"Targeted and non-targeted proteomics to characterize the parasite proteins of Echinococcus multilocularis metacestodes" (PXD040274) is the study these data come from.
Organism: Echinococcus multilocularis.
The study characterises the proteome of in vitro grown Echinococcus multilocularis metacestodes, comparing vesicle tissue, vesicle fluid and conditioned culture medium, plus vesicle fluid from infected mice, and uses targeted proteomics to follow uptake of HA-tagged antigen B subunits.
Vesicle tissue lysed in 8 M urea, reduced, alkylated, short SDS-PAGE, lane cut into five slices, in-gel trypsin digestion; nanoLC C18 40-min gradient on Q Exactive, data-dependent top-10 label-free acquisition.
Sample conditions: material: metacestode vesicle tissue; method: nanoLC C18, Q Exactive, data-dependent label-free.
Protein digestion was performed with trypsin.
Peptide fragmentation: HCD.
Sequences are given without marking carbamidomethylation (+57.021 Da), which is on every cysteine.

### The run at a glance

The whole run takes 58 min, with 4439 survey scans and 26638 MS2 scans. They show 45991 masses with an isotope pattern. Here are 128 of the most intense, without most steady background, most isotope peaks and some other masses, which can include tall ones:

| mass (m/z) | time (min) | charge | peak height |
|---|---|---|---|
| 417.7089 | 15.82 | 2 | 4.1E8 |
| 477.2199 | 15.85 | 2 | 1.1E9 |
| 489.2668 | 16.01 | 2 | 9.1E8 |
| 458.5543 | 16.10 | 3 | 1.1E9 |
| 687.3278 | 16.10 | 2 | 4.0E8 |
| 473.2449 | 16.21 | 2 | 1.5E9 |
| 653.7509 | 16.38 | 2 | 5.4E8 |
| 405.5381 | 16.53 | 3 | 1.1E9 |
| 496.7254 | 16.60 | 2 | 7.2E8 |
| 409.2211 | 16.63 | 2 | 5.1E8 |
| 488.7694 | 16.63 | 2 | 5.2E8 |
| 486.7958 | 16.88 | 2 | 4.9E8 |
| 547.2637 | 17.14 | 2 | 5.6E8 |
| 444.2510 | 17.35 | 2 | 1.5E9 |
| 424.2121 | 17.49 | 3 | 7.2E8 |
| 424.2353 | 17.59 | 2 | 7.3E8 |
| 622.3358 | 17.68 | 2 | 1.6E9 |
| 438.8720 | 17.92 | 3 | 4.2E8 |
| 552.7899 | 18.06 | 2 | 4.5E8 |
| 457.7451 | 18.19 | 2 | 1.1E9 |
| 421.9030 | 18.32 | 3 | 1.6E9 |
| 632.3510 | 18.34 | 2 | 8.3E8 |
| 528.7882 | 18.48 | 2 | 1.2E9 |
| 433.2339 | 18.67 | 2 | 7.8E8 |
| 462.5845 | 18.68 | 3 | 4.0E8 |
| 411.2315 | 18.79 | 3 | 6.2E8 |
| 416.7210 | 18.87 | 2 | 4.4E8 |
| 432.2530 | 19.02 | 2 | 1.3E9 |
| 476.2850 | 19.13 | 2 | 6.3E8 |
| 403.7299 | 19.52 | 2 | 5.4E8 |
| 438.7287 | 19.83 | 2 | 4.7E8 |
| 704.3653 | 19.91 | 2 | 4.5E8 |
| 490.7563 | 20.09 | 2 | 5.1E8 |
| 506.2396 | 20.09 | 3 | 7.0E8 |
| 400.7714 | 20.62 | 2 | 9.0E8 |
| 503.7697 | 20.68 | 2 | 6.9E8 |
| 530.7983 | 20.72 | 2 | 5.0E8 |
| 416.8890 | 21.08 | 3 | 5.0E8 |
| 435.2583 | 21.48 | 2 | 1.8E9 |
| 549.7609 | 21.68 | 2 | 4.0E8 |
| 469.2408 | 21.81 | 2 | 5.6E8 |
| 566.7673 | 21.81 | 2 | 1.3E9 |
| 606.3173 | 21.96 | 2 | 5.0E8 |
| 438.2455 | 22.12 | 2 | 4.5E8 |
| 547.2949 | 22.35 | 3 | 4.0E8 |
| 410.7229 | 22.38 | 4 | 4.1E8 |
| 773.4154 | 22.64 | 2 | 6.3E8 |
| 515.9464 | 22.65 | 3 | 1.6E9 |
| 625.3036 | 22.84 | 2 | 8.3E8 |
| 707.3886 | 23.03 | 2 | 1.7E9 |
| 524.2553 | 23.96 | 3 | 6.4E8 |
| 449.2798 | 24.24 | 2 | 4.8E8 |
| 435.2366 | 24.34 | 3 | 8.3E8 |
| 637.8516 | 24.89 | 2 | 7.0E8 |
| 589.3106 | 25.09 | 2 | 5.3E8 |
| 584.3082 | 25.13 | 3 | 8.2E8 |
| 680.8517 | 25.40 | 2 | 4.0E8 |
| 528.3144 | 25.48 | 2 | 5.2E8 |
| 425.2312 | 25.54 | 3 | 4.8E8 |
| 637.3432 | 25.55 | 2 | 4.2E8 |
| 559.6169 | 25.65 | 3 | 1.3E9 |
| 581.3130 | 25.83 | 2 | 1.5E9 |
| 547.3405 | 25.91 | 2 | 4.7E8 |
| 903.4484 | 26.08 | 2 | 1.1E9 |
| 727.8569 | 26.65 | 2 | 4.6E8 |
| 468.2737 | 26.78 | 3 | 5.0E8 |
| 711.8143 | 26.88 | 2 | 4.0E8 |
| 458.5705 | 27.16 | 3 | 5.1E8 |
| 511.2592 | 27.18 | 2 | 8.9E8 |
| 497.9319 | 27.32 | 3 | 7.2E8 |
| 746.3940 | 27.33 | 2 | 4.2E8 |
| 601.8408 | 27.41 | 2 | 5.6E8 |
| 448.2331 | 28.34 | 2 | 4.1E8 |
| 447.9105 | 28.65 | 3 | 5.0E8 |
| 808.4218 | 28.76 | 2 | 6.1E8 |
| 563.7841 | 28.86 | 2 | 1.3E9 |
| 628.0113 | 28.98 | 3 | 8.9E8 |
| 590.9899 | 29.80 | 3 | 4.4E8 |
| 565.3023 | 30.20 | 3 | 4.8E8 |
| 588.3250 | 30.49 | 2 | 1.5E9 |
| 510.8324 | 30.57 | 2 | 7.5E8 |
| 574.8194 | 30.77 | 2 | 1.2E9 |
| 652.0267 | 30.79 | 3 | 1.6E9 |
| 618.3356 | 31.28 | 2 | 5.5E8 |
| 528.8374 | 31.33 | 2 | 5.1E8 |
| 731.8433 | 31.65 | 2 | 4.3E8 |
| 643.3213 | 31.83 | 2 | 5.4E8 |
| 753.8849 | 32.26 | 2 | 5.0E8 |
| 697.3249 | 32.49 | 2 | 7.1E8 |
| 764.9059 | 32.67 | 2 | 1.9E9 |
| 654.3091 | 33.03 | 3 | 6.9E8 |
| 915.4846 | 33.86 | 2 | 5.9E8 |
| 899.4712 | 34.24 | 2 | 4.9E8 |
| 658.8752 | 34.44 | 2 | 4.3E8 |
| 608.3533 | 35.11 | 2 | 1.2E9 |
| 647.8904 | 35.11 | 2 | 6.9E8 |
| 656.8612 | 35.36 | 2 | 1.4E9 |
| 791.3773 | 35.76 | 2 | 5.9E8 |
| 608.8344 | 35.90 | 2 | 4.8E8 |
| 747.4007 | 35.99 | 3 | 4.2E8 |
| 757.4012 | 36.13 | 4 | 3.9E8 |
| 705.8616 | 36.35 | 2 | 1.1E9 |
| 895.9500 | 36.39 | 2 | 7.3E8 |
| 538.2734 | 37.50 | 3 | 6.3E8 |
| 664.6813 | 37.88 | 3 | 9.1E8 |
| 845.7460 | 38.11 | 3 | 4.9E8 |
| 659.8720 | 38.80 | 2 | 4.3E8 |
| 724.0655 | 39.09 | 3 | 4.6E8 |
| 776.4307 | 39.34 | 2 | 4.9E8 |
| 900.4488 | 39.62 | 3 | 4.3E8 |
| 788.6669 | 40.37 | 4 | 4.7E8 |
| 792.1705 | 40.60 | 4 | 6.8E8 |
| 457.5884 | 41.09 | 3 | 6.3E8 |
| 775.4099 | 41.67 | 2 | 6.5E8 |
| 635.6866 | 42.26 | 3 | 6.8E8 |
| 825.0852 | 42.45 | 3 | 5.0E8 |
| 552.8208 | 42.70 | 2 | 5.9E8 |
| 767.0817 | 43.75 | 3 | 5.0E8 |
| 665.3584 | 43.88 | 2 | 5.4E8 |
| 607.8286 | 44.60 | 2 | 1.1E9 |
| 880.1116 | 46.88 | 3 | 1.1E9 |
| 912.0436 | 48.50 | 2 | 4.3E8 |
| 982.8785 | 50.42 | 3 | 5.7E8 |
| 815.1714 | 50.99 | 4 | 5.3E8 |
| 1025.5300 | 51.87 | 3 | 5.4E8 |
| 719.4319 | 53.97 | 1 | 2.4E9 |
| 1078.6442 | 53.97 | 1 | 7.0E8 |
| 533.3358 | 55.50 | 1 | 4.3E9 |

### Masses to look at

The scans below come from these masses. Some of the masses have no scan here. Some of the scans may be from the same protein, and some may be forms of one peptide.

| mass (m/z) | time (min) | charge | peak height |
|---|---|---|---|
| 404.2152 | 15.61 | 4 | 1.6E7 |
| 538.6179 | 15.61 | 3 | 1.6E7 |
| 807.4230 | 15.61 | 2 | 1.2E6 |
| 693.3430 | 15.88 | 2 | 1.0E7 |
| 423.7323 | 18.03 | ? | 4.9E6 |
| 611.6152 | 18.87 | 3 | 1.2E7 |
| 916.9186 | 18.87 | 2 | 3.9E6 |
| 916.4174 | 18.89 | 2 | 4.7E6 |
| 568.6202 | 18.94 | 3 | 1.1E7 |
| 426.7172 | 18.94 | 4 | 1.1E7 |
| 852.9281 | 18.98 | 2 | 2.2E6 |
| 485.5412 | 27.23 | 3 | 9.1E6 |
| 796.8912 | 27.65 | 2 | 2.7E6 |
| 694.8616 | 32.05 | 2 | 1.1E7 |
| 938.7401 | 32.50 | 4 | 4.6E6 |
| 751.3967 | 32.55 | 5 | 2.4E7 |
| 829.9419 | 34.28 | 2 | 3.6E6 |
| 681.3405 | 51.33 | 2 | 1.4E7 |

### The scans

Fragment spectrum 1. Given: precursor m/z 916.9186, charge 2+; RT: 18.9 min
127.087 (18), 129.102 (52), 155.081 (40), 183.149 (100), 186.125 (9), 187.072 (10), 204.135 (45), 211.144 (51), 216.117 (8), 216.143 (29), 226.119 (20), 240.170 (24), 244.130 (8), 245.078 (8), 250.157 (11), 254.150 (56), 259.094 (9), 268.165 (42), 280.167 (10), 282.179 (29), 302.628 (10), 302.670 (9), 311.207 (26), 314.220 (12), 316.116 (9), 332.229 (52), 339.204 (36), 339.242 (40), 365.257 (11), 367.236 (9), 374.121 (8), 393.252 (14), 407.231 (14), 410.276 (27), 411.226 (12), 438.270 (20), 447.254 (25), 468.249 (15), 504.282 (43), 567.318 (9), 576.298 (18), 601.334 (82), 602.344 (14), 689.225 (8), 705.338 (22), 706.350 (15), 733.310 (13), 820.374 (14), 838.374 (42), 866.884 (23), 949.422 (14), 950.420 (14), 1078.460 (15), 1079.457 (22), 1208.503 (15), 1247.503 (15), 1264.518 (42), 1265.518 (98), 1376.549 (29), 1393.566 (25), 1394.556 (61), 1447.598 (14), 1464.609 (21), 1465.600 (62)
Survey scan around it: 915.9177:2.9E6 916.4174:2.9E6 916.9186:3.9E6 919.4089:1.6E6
Peak annotations:
* 204.135 = y2 +GK
* 332.229 = y3 +K
* 447.254 = y4 +D
* 576.298 = y5 +E
* 705.338 = y6 +E
* 820.374 = y7 +D
* 949.422 = y8 +E
* 1078.460 = y9 +E
* 1264.518 = y11 +GE
* 1393.566 = y12 +E
* 1464.609 = y13 +A
* 254.150 = b3 +VGP
* 367.236 = b4 +L
* 438.270 = b5 +A
* 567.318 = b6 +E
* 186.125 = y2-H2O
* 314.220 = y3-H2O
* 1247.503 = y11-NH3
* 1376.549 = y12-NH3
* 1447.598 = y13-NH3
* 129.102 = a2
* 339.242 = a4
* 410.276 = a5
* 268.165 = internal GPL
* 282.179 = internal PLA
* 316.116 = internal EGE
* 339.204 = internal GPLA
* 374.121 = internal EED
* 411.226 = internal PLAE
* 468.249 = internal PLAEG
* 950.420 = y8+i
* 1079.457 = y9+i
* 1265.518 = y11+i
* 1465.600 = y13+i
Assignment: VGPLAEGEEEDEEDKGK with an M+2 precursor (99%)
Protein: Nuclear migration protein nudC (EmuJ_000463400, A0A068Y2R1)

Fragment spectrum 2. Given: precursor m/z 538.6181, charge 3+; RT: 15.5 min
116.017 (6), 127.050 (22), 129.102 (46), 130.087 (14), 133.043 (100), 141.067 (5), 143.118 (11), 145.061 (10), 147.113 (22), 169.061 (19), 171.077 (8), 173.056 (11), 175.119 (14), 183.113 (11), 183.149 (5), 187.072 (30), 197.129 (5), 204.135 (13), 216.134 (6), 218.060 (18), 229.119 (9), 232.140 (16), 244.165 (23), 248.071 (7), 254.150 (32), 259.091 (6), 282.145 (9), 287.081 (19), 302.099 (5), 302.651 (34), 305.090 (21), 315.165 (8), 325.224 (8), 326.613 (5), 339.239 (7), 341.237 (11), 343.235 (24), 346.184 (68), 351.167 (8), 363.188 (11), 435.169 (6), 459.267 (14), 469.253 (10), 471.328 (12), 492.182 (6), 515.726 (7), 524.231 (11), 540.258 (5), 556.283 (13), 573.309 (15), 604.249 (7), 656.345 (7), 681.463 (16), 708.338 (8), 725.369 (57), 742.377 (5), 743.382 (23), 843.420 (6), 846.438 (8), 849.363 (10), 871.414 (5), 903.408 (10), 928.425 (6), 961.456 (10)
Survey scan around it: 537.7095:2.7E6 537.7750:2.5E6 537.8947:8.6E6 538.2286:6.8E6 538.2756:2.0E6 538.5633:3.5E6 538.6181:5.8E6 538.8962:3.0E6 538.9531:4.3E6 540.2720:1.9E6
Peak annotations:
* 147.113 = y1 +K
* 343.235 = y3 +PV
* 471.328 = y4 +K
* 681.463 = y6 +PI
* 341.237 = y6²⁺
* 173.056 = b2 +GD
* 302.099 = b3 +E
* 515.726 = b10²⁺
* 129.102 = y1-H2O
* 130.087 = y1-NH3
* 325.224 = y3-H2O
* 725.369 = b14-H2O²⁺
* 145.061 = a2
Assignment: GDEESKESAPIKPVK (99%)
Protein: Nuclear migration protein nudC (EmuJ_000463400, A0A068Y2R1)

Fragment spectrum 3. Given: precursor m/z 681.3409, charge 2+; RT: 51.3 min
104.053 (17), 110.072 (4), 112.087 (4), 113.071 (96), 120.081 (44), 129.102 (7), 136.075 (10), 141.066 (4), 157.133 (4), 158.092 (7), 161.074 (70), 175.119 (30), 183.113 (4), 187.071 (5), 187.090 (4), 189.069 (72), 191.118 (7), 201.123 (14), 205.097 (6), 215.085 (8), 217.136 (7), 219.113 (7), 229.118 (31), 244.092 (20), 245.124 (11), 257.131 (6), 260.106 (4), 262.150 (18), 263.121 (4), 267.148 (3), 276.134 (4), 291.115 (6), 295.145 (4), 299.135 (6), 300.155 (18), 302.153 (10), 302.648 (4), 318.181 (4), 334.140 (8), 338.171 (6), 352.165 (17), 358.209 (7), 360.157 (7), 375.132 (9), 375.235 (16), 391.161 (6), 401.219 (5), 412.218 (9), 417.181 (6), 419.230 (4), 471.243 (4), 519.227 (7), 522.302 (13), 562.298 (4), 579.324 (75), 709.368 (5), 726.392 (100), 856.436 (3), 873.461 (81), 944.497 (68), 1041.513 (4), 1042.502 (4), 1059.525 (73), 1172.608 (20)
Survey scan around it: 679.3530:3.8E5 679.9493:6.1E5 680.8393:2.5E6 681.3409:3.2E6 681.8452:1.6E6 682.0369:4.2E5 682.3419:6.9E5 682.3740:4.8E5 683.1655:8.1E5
Peak annotations:
* 175.119 = y1 +R
* 262.150 = y2 +S
* 375.235 = y3 +L
* 522.302 = y4 +F
* 579.324 = y5 +G
* 726.392 = y6 +F
* 873.461 = y7 +F
* 944.497 = y8 +A
* 1059.525 = y9 +D
* 1172.608 = y10 +L
* 189.069 = b2 +GM
* 302.153 = b3 +L
* 417.181 = b4 +D
* 158.092 = y1-NH3
* 245.124 = y2-NH3
* 358.209 = y3-NH3
* 562.298 = y5-NH3
* 709.368 = y6-NH3
* 856.436 = y7-NH3
* 1041.513 = y9-H2O
* 1042.502 = y9-NH3
* 161.074 = a2
* 183.113 = internal LS-H2O
* 187.071 = internal DA
* 191.118 = internal AF-CO
* 201.123 = internal LS
* 205.097 = internal FG
* 219.113 = internal AF
* 229.118 = internal LD
* 267.148 = internal FF-CO
* 295.145 = internal FF
* 300.155 = internal LDA
* 318.181 = internal GFL
* 334.140 = internal DAF
* 352.165 = internal FFG
* 360.157 = internal MLD
* 104.053 = M immonium
* 112.087 = R-NH3 immonium
* 120.081 = F immonium
Assignment: GMLDAFFGFLSR with an M+1 precursor (99%)
Protein: Nuclear migration protein nudC (EmuJ_000463400, A0A068Y2R1)

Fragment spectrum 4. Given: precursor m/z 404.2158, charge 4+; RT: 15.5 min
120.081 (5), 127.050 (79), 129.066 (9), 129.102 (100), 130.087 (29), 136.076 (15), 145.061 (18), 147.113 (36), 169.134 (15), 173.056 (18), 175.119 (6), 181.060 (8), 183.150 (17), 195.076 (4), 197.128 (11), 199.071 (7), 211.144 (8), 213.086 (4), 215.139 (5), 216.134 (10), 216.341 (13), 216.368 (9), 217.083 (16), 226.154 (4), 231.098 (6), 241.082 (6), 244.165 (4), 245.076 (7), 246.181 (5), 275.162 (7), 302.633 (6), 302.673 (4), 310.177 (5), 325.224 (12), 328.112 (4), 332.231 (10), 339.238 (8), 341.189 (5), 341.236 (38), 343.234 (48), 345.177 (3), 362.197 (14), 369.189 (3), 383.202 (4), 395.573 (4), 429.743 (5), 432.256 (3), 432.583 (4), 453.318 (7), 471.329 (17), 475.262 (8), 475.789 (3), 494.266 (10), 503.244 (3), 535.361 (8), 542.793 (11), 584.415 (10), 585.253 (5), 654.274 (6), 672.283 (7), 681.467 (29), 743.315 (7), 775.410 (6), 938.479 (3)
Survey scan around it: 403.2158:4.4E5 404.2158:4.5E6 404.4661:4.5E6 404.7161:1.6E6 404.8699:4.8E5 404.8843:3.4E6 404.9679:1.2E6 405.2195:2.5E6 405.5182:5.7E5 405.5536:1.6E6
The same neutral mass as scan 2, at another charge and at about the same time. Shared peaks include that scan's b2, y1, y3, y4, y6 and y6²⁺.
Peak annotations:
* 147.113 = y1 +K
* 246.181 = y2 +V
* 343.234 = y3 +P
* 471.329 = y4 +K
* 584.415 = y5 +I
* 681.467 = y6 +P
* 341.236 = y6²⁺
* 173.056 = b2 +GD
* 129.102 = y1-H2O
* 130.087 = y1-NH3
* 325.224 = y3-H2O
* 453.318 = y4-H2O
* 475.789 = y9-H2O²⁺
* 145.061 = a2
* 339.238 = internal PIK
* 345.177 = internal ESK
* 535.361 = internal PIKPV
Assignment: GDEESKESAPIKPVK (99%)
Protein: Nuclear migration protein nudC (EmuJ_000463400, A0A068Y2R1)

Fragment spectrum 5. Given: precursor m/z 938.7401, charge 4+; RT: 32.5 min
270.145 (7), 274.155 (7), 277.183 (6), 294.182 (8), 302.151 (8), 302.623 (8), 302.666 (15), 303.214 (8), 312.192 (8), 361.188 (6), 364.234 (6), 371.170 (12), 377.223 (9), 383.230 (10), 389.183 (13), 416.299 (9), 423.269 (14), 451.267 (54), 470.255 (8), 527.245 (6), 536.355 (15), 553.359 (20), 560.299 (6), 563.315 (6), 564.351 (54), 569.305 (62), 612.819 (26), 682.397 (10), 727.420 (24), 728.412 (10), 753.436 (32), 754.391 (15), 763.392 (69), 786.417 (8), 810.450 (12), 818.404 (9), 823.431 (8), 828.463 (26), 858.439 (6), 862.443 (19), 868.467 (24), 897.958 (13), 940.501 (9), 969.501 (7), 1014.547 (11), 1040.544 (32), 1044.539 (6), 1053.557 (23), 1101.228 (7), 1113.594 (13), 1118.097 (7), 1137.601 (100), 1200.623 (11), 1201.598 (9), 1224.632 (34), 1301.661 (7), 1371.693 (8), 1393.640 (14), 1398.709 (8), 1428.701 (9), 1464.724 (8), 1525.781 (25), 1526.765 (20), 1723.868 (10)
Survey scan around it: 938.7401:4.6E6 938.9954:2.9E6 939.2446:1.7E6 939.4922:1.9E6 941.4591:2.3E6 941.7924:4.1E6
Peak annotations:
* 303.214 = y2 +KR
* 416.299 = y3 +L
* 553.359 = y4 +H
* 277.183 = y4²⁺
* 682.397 = y5 +E
* 753.436 = y6 +A
* 377.223 = y6²⁺
* 868.467 = y7 +D
* 470.255 = y8²⁺ +A
* 1137.601 = y10 +PT
* 569.305 = y10²⁺
* 1224.632 = y11 +S
* 612.819 = y11²⁺
* 1371.693 = y12 +F
* 1525.781 = y14 +PG
* 763.392 = y14²⁺
* 1723.868 = y16 +PT
* 862.443 = y16²⁺
* 897.958 = y17²⁺ +A
* 1053.557 = y20²⁺ +PTI
* 451.267 = b4
* 564.351 = b5 +L
* 727.420 = b6 +Y
* 828.463 = b7 +T
* 1040.544 = b9 +PD
* 823.431 = b14²⁺
* 1014.547 = b18²⁺
* 1113.594 = b20²⁺ +PT
* 560.299 = y10-H2O²⁺
* 754.391 = y14-H2O²⁺
* 1044.539 = y20-H2O²⁺
* 810.450 = b7-H2O
* 1526.765 = b29-NH3²⁺
* 423.269 = a4
* 536.355 = a5
* 270.145 = internal APT
* 294.182 = internal PTI-H2O
* 302.151 = internal PGF
* 312.192 = internal PTI
* 364.234 = internal LIH
* 383.230 = internal PTIA
* 389.183 = internal PGFS
* 527.245 = internal PDGEK
Assignment: SLIHLYTPDGEKYKPTIAPTPGFSPTADAEHLKR with an M+1 precursor (99%)
Protein: Annexin (EmuJ_000925300, A0A068YE52)

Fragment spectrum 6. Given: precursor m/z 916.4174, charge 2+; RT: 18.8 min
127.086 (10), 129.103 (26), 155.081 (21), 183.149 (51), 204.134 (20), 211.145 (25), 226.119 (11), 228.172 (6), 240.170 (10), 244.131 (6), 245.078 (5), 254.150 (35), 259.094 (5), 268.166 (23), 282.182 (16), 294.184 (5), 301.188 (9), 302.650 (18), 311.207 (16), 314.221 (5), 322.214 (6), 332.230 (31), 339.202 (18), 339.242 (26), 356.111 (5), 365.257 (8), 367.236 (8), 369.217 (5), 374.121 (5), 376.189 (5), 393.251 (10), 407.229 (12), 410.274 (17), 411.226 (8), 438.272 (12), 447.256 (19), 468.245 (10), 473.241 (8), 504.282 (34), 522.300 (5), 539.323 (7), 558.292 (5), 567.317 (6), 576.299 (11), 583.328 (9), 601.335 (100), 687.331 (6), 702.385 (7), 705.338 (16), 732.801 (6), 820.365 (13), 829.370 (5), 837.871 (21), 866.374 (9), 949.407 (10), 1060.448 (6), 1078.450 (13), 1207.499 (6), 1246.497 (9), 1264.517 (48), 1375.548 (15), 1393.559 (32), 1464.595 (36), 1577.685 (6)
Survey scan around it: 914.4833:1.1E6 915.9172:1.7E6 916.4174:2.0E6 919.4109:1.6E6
Peak annotations:
* 204.134 = y2 +GK
* 332.230 = y3 +K
* 447.256 = y4 +D
* 576.299 = y5 +E
* 705.338 = y6 +E
* 820.365 = y7 +D
* 949.407 = y8 +E
* 1078.450 = y9 +E
* 1207.499 = y10 +E
* 1264.517 = y11 +G
* 1393.559 = y12 +E
* 1464.595 = y13 +A
* 732.801 = y13²⁺
* 1577.685 = y14 +L
* 837.871 = y15²⁺ +P
* 866.374 = y16²⁺ +G
* 254.150 = b3 +VGP
* 367.236 = b4 +L
* 438.272 = b5 +A
* 567.317 = b6 +E
* 314.221 = y3-H2O
* 558.292 = y5-H2O
* 687.331 = y6-H2O
* 1060.448 = y9-H2O
* 1246.497 = y11-H2O
* 1375.548 = y12-H2O
* 129.103 = a2
* 339.242 = a4
* 410.274 = a5
* 127.086 = internal GP-CO
* 155.081 = internal GP
* 183.149 = internal PL-CO
* 211.145 = internal PL
* 244.131 = internal DK
* 245.078 = internal ED
* 259.094 = internal EE
* 268.166 = internal GPL
* 282.182 = internal PLA
* 339.202 = internal GPLA
* 356.111 = internal EED-H2O
* 374.121 = internal EED
* 411.226 = internal PLAE
* 468.245 = internal PLAEG
Assignment: VGPLAEGEEEDEEDKGK with an M+1 precursor (99%)
Protein: Nuclear migration protein nudC (EmuJ_000463400, A0A068Y2R1)

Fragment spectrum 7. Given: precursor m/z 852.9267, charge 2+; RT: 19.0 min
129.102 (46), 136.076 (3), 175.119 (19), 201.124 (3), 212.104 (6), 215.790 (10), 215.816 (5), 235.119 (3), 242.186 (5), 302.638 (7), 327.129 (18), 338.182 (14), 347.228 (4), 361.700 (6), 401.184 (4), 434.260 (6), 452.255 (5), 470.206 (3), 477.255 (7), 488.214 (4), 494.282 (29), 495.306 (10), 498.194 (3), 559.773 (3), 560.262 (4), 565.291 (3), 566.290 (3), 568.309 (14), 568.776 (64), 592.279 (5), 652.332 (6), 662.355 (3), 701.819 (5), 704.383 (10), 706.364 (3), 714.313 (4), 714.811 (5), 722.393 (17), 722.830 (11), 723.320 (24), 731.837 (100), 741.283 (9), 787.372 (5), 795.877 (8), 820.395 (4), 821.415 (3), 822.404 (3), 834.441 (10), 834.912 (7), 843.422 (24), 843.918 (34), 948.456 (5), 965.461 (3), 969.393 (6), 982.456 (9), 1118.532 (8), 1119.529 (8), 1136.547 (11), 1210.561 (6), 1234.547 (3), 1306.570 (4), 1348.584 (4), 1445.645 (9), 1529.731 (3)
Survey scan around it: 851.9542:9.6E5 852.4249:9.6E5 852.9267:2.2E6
Peak annotations:
* 175.119 = y1 +R
* 338.182 = y2 +Y
* 494.282 = y3 +R
* 722.393 = y5 +LD
* 1136.547 = y10
* 568.776 = y10²⁺
* 731.837 = y13²⁺ +PND
* 795.877 = y14²⁺ +K
* 242.186 = b2 +LK
* 568.309 = b5 +PND
* 982.456 = b10
* 1210.561 = b12 +LD
* 1529.731 = b14 +RY
* 477.255 = y3-NH3
* 592.279 = y4-NH3
* 704.383 = y5-H2O
* 820.395 = y6-NH3
* 948.456 = y8-NH3
* 1118.532 = y10-H2O
* 559.773 = y10-H2O²⁺
* 560.262 = y10-NH3²⁺
* 1234.547 = y11-NH3
* 1348.584 = y12-NH3
* 1445.645 = y13-NH3
* 722.830 = y13-H2O²⁺
* 723.320 = y13-NH3²⁺
* 787.372 = y14-NH3²⁺
* 843.422 = parent-H2O²⁺
* 843.918 = parent-NH3²⁺
* 212.104 = internal PN
* 327.129 = internal PND
* 498.194 = internal PNDGN
* 136.076 = Y immonium
* 1119.529 = y10-H2O+i
Assignment: LKPNDGNGADLDRYR with an M+1 precursor (99%)
Protein: Nuclear migration protein nudC (EmuJ_000463400, A0A068Y2R1)

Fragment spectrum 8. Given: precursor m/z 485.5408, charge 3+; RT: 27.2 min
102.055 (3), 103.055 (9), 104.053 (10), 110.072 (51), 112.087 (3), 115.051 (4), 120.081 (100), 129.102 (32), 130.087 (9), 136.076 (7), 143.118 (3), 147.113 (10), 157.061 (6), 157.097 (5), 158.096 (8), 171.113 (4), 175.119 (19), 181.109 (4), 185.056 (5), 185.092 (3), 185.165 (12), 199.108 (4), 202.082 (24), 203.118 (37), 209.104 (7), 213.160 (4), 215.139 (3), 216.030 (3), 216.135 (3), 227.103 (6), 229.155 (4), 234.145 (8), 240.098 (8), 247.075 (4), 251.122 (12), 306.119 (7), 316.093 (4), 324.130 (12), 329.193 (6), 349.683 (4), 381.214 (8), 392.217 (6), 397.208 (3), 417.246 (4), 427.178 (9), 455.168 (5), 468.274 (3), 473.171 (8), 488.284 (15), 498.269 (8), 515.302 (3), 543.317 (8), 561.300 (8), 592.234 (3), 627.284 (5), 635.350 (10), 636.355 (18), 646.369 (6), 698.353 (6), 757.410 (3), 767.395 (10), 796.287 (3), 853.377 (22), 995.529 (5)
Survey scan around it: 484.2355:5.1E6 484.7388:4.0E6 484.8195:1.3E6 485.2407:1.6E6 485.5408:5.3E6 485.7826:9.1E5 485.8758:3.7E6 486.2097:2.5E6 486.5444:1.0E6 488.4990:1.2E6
Peak annotations:
* 147.113 = y1 +K
* 234.145 = y2 +S
* 381.214 = y3 +F
* 627.284 = y5 +MD
* 853.377 = y7 +PE
* 129.102 = y1-H2O
* 130.087 = y1-NH3
* 216.135 = y2-H2O
* 251.122 = a2
* 324.130 = internal DAH
* 455.168 = internal MDAH
* 473.171 = internal PEMD
* 102.055 = E immonium
* 104.053 = M immonium
* 110.072 = H immonium
* 120.081 = F immonium
Assignment: FMDAHPEMDFSK (90%)
Protein: Nuclear migration protein nudC (EmuJ_000463400, A0A068Y2R1)

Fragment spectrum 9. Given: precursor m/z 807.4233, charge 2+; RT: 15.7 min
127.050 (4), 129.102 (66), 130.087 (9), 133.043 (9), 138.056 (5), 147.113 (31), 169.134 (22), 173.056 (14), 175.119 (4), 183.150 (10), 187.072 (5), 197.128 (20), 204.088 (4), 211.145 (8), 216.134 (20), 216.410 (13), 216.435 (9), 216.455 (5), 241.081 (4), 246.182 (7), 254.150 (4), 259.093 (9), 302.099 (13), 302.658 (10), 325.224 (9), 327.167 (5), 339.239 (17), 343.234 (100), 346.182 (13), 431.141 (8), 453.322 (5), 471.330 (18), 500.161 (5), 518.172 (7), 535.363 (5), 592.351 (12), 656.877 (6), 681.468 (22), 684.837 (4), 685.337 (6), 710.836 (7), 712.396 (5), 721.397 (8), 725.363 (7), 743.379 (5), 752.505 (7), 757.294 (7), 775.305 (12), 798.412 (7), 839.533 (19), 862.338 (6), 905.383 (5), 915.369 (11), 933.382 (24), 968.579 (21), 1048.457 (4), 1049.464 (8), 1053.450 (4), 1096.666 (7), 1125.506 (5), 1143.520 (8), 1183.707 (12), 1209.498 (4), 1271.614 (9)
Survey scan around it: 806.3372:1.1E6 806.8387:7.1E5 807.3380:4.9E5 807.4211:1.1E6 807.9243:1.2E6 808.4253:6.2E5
Same neutral mass as scan 2, at another charge and at about the same time. Shared peaks include that scan's b2, b3, y1, y3, y4 and y6.
Peak annotations:
* 147.113 = y1 +K
* 246.182 = y2 +V
* 343.234 = y3 +P
* 471.330 = y4 +K
* 681.468 = y6 +PI
* 752.505 = y7 +A
* 839.533 = y8 +S
* 968.579 = y9 +E
* 1096.666 = y10 +K
* 1183.707 = y11 +S
* 592.351 = y11²⁺
* 656.877 = y12²⁺ +E
* 721.397 = y13²⁺ +E
* 173.056 = b2 +GD
* 302.099 = b3 +E
* 431.141 = b4 +E
* 518.172 = b5 +S
* 775.305 = b7 +KE
* 862.338 = b8 +S
* 933.382 = b9 +A
* 1143.520 = b11 +PI
* 1271.614 = b12 +K
* 684.837 = b13²⁺ +P
* 129.102 = y1-H2O
* 130.087 = y1-NH3
* 325.224 = y3-H2O
* 453.322 = y4-H2O
* 712.396 = y13-H2O²⁺
* 500.161 = b5-H2O
* 757.294 = b7-H2O
* 915.369 = b9-H2O
* 1125.506 = b11-H2O
* 725.363 = b14-H2O²⁺
* 905.383 = a9
* 798.412 = parent-H2O²⁺
* 169.134 = internal PV-CO
* 183.150 = internal PI-CO
* 197.128 = internal PV
* 211.145 = internal PI
* 216.134 = internal SK
* 241.081 = internal EE-H2O
* 259.093 = internal EE
* 339.239 = internal PIK
* 535.363 = internal PIKPV
* 685.337 = b13²⁺+i
Assignment: GDEESKESAPIKPVK (99%)
Protein: Nuclear migration protein nudC (EmuJ_000463400, A0A068Y2R1)

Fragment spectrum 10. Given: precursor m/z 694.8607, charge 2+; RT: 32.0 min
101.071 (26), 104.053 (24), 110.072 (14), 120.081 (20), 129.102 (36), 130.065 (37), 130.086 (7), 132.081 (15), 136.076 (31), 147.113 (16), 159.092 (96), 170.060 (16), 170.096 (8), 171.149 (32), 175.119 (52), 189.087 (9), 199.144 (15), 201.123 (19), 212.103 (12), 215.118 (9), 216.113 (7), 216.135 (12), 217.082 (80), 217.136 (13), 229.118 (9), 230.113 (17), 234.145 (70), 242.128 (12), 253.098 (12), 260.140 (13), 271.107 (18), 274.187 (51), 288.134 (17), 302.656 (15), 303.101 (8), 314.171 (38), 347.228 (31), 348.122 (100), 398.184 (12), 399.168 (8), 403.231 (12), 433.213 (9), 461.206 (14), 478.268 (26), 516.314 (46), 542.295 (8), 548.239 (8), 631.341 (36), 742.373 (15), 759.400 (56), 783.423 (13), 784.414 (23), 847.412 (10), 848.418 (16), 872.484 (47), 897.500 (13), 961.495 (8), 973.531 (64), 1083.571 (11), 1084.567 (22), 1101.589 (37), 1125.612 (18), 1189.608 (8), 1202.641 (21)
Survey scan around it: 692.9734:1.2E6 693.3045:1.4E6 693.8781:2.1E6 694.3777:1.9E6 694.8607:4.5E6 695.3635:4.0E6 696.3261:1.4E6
Peak annotations:
* 175.119 = y1 +R
* 274.187 = y2 +V
* 403.231 = y3 +E
* 516.314 = y4 +L
* 631.341 = y5 +D
* 759.400 = y6 +Q
* 872.484 = y7 +L
* 973.531 = y8 +T
* 1101.589 = y9 +Q
* 1202.641 = y10 +T
* 288.134 = b2 +WT
* 742.373 = y6-NH3
* 478.268 = y8-H2O²⁺
* 1083.571 = y9-H2O
* 1084.567 = y9-NH3
* 542.295 = y9-H2O²⁺
* 398.184 = b3-H2O
* 399.168 = b3-NH3
* 260.140 = a2
* 201.123 = internal DL-CO
* 212.103 = internal TQ-H2O
* 229.118 = internal DL
* 230.113 = internal TQ
* 101.071 = Q immonium
* 159.092 = W immonium
Assignment: WTQTLQDLEVR (99%)
Protein: Nuclear migration protein nudC (EmuJ_000463400, A0A068Y2R1)

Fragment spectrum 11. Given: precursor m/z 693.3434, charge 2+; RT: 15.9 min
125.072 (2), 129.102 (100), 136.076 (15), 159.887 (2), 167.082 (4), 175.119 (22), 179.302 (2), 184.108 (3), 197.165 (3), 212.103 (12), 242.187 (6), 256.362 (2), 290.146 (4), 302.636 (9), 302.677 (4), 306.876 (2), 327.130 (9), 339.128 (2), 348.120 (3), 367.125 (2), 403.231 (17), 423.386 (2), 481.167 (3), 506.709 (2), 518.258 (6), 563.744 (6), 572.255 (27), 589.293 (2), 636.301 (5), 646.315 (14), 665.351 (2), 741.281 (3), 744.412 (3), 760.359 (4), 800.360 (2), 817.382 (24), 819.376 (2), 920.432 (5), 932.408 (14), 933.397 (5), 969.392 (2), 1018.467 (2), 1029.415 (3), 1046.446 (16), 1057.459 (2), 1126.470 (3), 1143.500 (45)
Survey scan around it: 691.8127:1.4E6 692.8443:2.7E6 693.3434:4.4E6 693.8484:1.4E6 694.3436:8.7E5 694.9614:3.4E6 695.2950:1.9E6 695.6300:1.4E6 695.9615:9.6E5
Peak annotations:
* 175.119 = y1 +R
* 290.146 = y2 +D
* 403.231 = y3 +L
* 518.258 = y4 +D
* 589.293 = y5 +A
* 646.315 = y6 +G
* 760.359 = y7 +N
* 817.382 = y8 +G
* 932.408 = y9 +D
* 1046.446 = y10 +N
* 1143.500 = y11 +P
* 572.255 = y11²⁺
* 636.301 = y12²⁺ +K
* 242.187 = b2 +LK
* 800.360 = y8-NH3
* 1126.470 = y11-NH3
* 563.744 = y11-NH3²⁺
* 184.108 = internal PN-CO
* 212.103 = internal PN
* 327.130 = internal PND
Assignment: LKPNDGNGADLDR with an M+1 precursor (99%)
Protein: Nuclear migration protein nudC (EmuJ_000463400, A0A068Y2R1)

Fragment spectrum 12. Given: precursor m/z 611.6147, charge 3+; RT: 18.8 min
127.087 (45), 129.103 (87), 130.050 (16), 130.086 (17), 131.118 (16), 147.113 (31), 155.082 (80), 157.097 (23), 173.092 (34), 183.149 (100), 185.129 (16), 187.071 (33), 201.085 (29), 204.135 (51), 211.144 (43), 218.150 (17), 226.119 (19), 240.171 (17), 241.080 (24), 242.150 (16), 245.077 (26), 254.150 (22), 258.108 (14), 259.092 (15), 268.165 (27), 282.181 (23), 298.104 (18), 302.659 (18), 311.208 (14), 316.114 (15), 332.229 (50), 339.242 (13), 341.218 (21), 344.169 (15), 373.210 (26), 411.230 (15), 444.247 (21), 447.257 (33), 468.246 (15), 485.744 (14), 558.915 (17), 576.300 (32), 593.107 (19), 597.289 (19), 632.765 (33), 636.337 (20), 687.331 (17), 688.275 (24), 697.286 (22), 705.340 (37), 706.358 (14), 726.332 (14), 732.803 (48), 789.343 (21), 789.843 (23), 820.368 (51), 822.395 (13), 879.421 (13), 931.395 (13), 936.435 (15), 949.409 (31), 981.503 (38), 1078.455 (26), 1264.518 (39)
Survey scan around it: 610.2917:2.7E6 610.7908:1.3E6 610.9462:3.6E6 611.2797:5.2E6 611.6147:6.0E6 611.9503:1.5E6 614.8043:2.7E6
Peak annotations:
* 147.113 = y1 +K
* 204.135 = y2 +G
* 332.229 = y3 +K
* 447.257 = y4 +D
* 576.300 = y5 +E
* 705.340 = y6 +E
* 820.368 = y7 +D
* 949.409 = y8 +E
* 1078.455 = y9 +E
* 1264.518 = y11 +GE
* 632.765 = y11²⁺
* 697.286 = y12²⁺ +E
* 732.803 = y13²⁺ +A
* 789.343 = y14²⁺ +L
* 558.915 = y15³⁺ +P
* 157.097 = b2 +VG
* 254.150 = b3 +P
* 130.086 = y1-NH3
* 687.331 = y6-H2O
* 344.169 = y6-H2O²⁺
* 931.395 = y8-H2O
* 688.275 = y12-H2O²⁺
* 129.103 = a2
* 127.087 = internal GP-CO
* 155.082 = internal GP
* 173.092 = internal AE-CO
* 183.149 = internal PL-CO
* 185.129 = internal LA
* 187.071 = internal EG
* 201.085 = internal AE
* 211.144 = internal PL
* 241.080 = internal EE-H2O
* 245.077 = internal ED
* 258.108 = internal AEG
* 259.092 = internal EE
* 268.165 = internal GPL
* 282.181 = internal PLA
* 298.104 = internal EGE-H2O
* 316.114 = internal EGE
* 468.246 = internal PLAEG
* 597.289 = internal PLAEGE
* 789.843 = y14²⁺+i
Assignment: VGPLAEGEEEDEEDKGK with an M+2 precursor (99%)
Protein: Nuclear migration protein nudC (EmuJ_000463400, A0A068Y2R1)

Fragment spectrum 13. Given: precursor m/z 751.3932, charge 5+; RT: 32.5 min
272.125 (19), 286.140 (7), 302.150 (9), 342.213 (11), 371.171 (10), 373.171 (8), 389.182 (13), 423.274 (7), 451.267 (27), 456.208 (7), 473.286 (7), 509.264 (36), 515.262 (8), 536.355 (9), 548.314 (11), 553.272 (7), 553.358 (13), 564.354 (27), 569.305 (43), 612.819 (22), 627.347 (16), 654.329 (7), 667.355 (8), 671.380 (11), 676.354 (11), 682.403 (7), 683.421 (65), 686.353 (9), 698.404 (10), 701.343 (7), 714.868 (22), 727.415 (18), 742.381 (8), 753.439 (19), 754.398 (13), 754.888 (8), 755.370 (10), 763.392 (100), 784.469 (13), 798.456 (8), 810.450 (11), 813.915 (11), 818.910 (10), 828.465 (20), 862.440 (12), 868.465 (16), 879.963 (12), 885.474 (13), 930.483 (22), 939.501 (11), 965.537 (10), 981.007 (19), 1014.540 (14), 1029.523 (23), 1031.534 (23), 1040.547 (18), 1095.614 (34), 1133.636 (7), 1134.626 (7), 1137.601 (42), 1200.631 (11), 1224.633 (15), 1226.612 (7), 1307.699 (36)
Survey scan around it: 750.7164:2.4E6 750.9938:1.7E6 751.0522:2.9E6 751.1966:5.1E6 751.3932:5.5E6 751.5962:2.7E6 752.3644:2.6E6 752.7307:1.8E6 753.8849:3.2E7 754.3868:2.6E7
Peak annotations:
* 553.358 = y4
* 682.403 = y5 +E
* 753.439 = y6 +A
* 868.465 = y7 +D
* 939.501 = y8 +A
* 1137.601 = y10 +PT
* 569.305 = y10²⁺
* 1224.633 = y11 +S
* 612.819 = y11²⁺
* 686.353 = y12²⁺ +F
* 714.868 = y13²⁺ +G
* 763.392 = y14²⁺ +P
* 509.264 = y14³⁺
* 813.915 = y15²⁺ +T
* 862.440 = y16²⁺ +P
* 885.474 = y24³⁺
* 451.267 = b4
* 564.354 = b5 +L
* 727.415 = b6 +Y
* 828.465 = b7 +T
* 1040.547 = b9 +PD
* 1226.612 = b11 +GE
* 1014.540 = b18²⁺
* 1307.699 = b24²⁺
* 754.398 = y14-H2O²⁺
* 754.888 = y14-NH3²⁺
* 810.450 = b7-H2O
* 423.274 = a4
* 536.355 = a5
* 286.140 = internal SPT
* 302.150 = internal PGF
* 389.182 = internal PGFS
* 456.208 = internal PTADA
* 515.262 = internal HLYT
Assignment: SLIHLYTPDGEKYKPTIAPTPGFSPTADAEHLKR with an M+2 precursor (99%)
Protein: Annexin (EmuJ_000925300, A0A068YE52)

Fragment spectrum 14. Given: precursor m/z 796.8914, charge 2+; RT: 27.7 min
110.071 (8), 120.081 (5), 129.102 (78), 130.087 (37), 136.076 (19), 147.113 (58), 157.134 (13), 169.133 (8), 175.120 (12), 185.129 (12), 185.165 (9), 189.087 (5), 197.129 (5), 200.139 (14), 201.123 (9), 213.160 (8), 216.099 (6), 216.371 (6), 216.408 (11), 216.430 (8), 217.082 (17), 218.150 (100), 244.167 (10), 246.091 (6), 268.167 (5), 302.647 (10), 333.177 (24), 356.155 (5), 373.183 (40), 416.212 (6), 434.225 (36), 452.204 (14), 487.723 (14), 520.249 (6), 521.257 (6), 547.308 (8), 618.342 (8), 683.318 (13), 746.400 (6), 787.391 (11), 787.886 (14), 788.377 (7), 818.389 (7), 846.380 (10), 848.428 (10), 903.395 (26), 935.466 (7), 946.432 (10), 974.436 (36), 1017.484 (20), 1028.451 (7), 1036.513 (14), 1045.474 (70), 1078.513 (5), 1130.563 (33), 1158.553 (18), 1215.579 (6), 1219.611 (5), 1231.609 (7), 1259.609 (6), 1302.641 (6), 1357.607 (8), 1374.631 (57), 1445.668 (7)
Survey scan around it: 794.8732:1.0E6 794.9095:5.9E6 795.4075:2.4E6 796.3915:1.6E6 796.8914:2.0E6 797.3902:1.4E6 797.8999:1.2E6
Peak annotations:
* 147.113 = y1 +K
* 218.150 = y2 +A
* 333.177 = y3 +D
* 434.225 = y4 +T
* 547.308 = y5 +I
* 618.342 = y6 +A
* 746.400 = y8 +GA
* 1219.611 = y11 +FYY
* 373.183 = b3 +RTD
* 520.249 = b4 +F
* 683.318 = b5 +Y
* 846.380 = b6 +Y
* 903.395 = b7 +G
* 452.204 = b7²⁺
* 974.436 = b8 +A
* 487.723 = b8²⁺
* 1045.474 = b9 +A
* 1158.553 = b10 +I
* 1259.609 = b11 +T
* 1374.631 = b12 +D
* 1445.668 = b13 +A
* 129.102 = y1-H2O
* 130.087 = y1-NH3
* 200.139 = y2-H2O
* 201.123 = y2-NH3
* 416.212 = y4-H2O
* 356.155 = b3-NH3
* 1028.451 = b9-NH3
* 1357.607 = b12-NH3
* 818.389 = a6
* 1017.484 = a9
* 1130.563 = a10
* 1231.609 = a11
* 787.391 = parent-H2O²⁺
* 787.886 = parent-NH3²⁺
* 157.134 = internal AI-CO
* 185.129 = internal AI
* 189.087 = internal TD-CO
* 217.082 = internal TD
* 120.081 = F immonium
* 136.076 = Y immonium
* 521.257 = b4+i
Assignment: RTDFYYGAAITDAK with an M+1 precursor (99%)
Protein: Nuclear migration protein nudC (EmuJ_000463400, A0A068Y2R1)

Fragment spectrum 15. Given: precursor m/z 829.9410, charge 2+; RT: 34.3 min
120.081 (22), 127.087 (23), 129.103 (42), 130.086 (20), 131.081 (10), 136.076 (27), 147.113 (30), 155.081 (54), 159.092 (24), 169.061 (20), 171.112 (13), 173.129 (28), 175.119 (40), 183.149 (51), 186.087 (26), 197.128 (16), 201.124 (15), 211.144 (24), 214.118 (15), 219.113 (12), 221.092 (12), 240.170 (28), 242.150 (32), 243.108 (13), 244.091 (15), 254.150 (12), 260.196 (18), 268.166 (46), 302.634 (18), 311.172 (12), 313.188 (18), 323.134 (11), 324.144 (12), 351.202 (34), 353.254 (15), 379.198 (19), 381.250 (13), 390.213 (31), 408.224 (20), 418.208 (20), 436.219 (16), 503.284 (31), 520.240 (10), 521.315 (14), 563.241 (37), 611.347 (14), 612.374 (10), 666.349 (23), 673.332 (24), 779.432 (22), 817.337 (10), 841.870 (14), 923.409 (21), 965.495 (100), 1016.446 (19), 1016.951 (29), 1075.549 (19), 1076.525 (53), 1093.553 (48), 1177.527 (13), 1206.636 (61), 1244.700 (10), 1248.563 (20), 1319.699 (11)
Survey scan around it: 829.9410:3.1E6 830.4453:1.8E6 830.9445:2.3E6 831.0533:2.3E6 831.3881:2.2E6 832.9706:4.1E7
Peak annotations:
* 147.113 = y1 +K
* 260.196 = y2 +I
* 503.284 = y4 +NE
* 666.349 = y5 +Y
* 779.432 = y6 +L
* 965.495 = y8 +GE
* 1093.553 = y9 +Q
* 1206.636 = y10 +L
* 186.087 = b2 +GQ
* 243.108 = b3 +G
* 129.103 = y1-H2O
* 130.086 = y1-NH3
* 1075.549 = y9-H2O
* 1076.525 = y9-NH3
* 169.061 = b2-NH3
* 323.134 = b4-NH3
* 436.219 = b5-NH3
* 268.166 = internal GPI
* 381.250 = internal GPIL
* 520.240 = internal ELYN
* 136.076 = Y immonium
Assignment: GQGPILQGELYNEIK (99%)
Protein: Nuclear migration protein nudC (EmuJ_000463400, A0A068Y2R1)

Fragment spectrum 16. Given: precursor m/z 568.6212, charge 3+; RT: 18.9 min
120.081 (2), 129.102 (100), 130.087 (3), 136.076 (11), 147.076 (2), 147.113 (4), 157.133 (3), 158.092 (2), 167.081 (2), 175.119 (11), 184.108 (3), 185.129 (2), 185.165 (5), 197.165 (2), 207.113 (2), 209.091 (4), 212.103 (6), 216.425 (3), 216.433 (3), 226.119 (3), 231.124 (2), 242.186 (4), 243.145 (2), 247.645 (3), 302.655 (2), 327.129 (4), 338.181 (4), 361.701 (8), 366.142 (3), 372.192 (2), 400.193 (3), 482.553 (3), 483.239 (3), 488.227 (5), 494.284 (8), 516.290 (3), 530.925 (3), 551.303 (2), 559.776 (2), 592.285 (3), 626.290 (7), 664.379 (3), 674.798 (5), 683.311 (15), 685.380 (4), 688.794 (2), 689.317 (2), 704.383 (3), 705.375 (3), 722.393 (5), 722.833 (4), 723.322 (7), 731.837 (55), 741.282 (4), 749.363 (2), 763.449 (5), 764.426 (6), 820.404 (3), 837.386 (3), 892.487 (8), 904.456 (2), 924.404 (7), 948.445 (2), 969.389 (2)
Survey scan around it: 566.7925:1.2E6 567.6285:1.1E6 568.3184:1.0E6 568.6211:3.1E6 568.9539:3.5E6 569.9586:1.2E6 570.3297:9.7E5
Peak annotations:
* 175.119 = y1 +R
* 338.181 = y2 +Y
* 494.284 = y3 +R
* 247.645 = y3²⁺
* 722.393 = y5 +LD
* 361.701 = y5²⁺
* 483.239 = y8²⁺ +GAD
* 626.290 = y11²⁺ +DGN
* 683.311 = y12²⁺ +N
* 731.837 = y13²⁺ +P
* 488.227 = y13³⁺
* 530.925 = y14³⁺ +K
* 242.186 = b2 +LK
* 158.092 = y1-NH3
* 592.285 = y4-NH3
* 704.383 = y5-H2O
* 705.375 = y5-NH3
* 948.445 = y8-NH3
* 559.776 = y10-H2O²⁺
* 674.798 = y12-NH3²⁺
* 722.833 = y13-H2O²⁺
* 723.322 = y13-NH3²⁺
* 184.108 = internal PN-CO
* 212.103 = internal PN
* 327.129 = internal PND
* 136.076 = Y immonium
Assignment: LKPNDGNGADLDRYR (99%)
Protein: Nuclear migration protein nudC (EmuJ_000463400, A0A068Y2R1)

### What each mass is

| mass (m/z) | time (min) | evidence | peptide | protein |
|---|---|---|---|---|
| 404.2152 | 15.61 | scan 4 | GDEESKESAPIKPVK | Nuclear migration protein nudC (A0A068Y2R1) |
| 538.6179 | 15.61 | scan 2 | GDEESKESAPIKPVK | Nuclear migration protein nudC (A0A068Y2R1) |
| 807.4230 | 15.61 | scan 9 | GDEESKESAPIKPVK | Nuclear migration protein nudC (A0A068Y2R1) |
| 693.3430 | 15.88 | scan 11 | LKPNDGNGADLDR with an M+1 precursor | Nuclear migration protein nudC (A0A068Y2R1) |
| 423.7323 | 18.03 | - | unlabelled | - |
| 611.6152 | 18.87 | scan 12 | VGPLAEGEEEDEEDKGK with an M+2 precursor | Nuclear migration protein nudC (A0A068Y2R1) |
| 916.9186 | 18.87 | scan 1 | VGPLAEGEEEDEEDKGK with an M+2 precursor | Nuclear migration protein nudC (A0A068Y2R1) |
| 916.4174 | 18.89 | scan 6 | VGPLAEGEEEDEEDKGK with an M+1 precursor | Nuclear migration protein nudC (A0A068Y2R1) |
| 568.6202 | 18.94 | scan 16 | LKPNDGNGADLDRYR | Nuclear migration protein nudC (A0A068Y2R1) |
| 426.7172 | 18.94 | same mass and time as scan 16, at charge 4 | LKPNDGNGADLDRYR | Nuclear migration protein nudC (A0A068Y2R1) |
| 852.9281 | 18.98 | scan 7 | LKPNDGNGADLDRYR with an M+1 precursor | Nuclear migration protein nudC (A0A068Y2R1) |
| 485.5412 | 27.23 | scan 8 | FMDAHPEMDFSK | Nuclear migration protein nudC (A0A068Y2R1) |
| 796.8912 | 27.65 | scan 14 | RTDFYYGAAITDAK with an M+1 precursor | Nuclear migration protein nudC (A0A068Y2R1) |
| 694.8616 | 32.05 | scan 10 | WTQTLQDLEVR | Nuclear migration protein nudC (A0A068Y2R1) |
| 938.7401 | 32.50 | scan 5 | SLIHLYTPDGEKYKPTIAPTPGFSPTADAEHLKR with an M+1 precursor | Annexin (A0A068YE52) |
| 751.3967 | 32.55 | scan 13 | SLIHLYTPDGEKYKPTIAPTPGFSPTADAEHLKR with an M+2 precursor | Annexin (A0A068YE52) |
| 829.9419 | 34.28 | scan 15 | GQGPILQGELYNEIK | Nuclear migration protein nudC (A0A068Y2R1) |
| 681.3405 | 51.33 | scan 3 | GMLDAFFGFLSR with an M+1 precursor | Nuclear migration protein nudC (A0A068Y2R1) |

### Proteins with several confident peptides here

- Scans 1, 2, 3, 4, 6, 7, 8, 9, 10, 11, 12, 14, 15 and 16: 9 peptides of Nuclear migration protein nudC (EmuJ_000463400, A0A068Y2R1). These scans cover residues 31-56, 144-201, 230-244 and 333-344 of its 348 residues.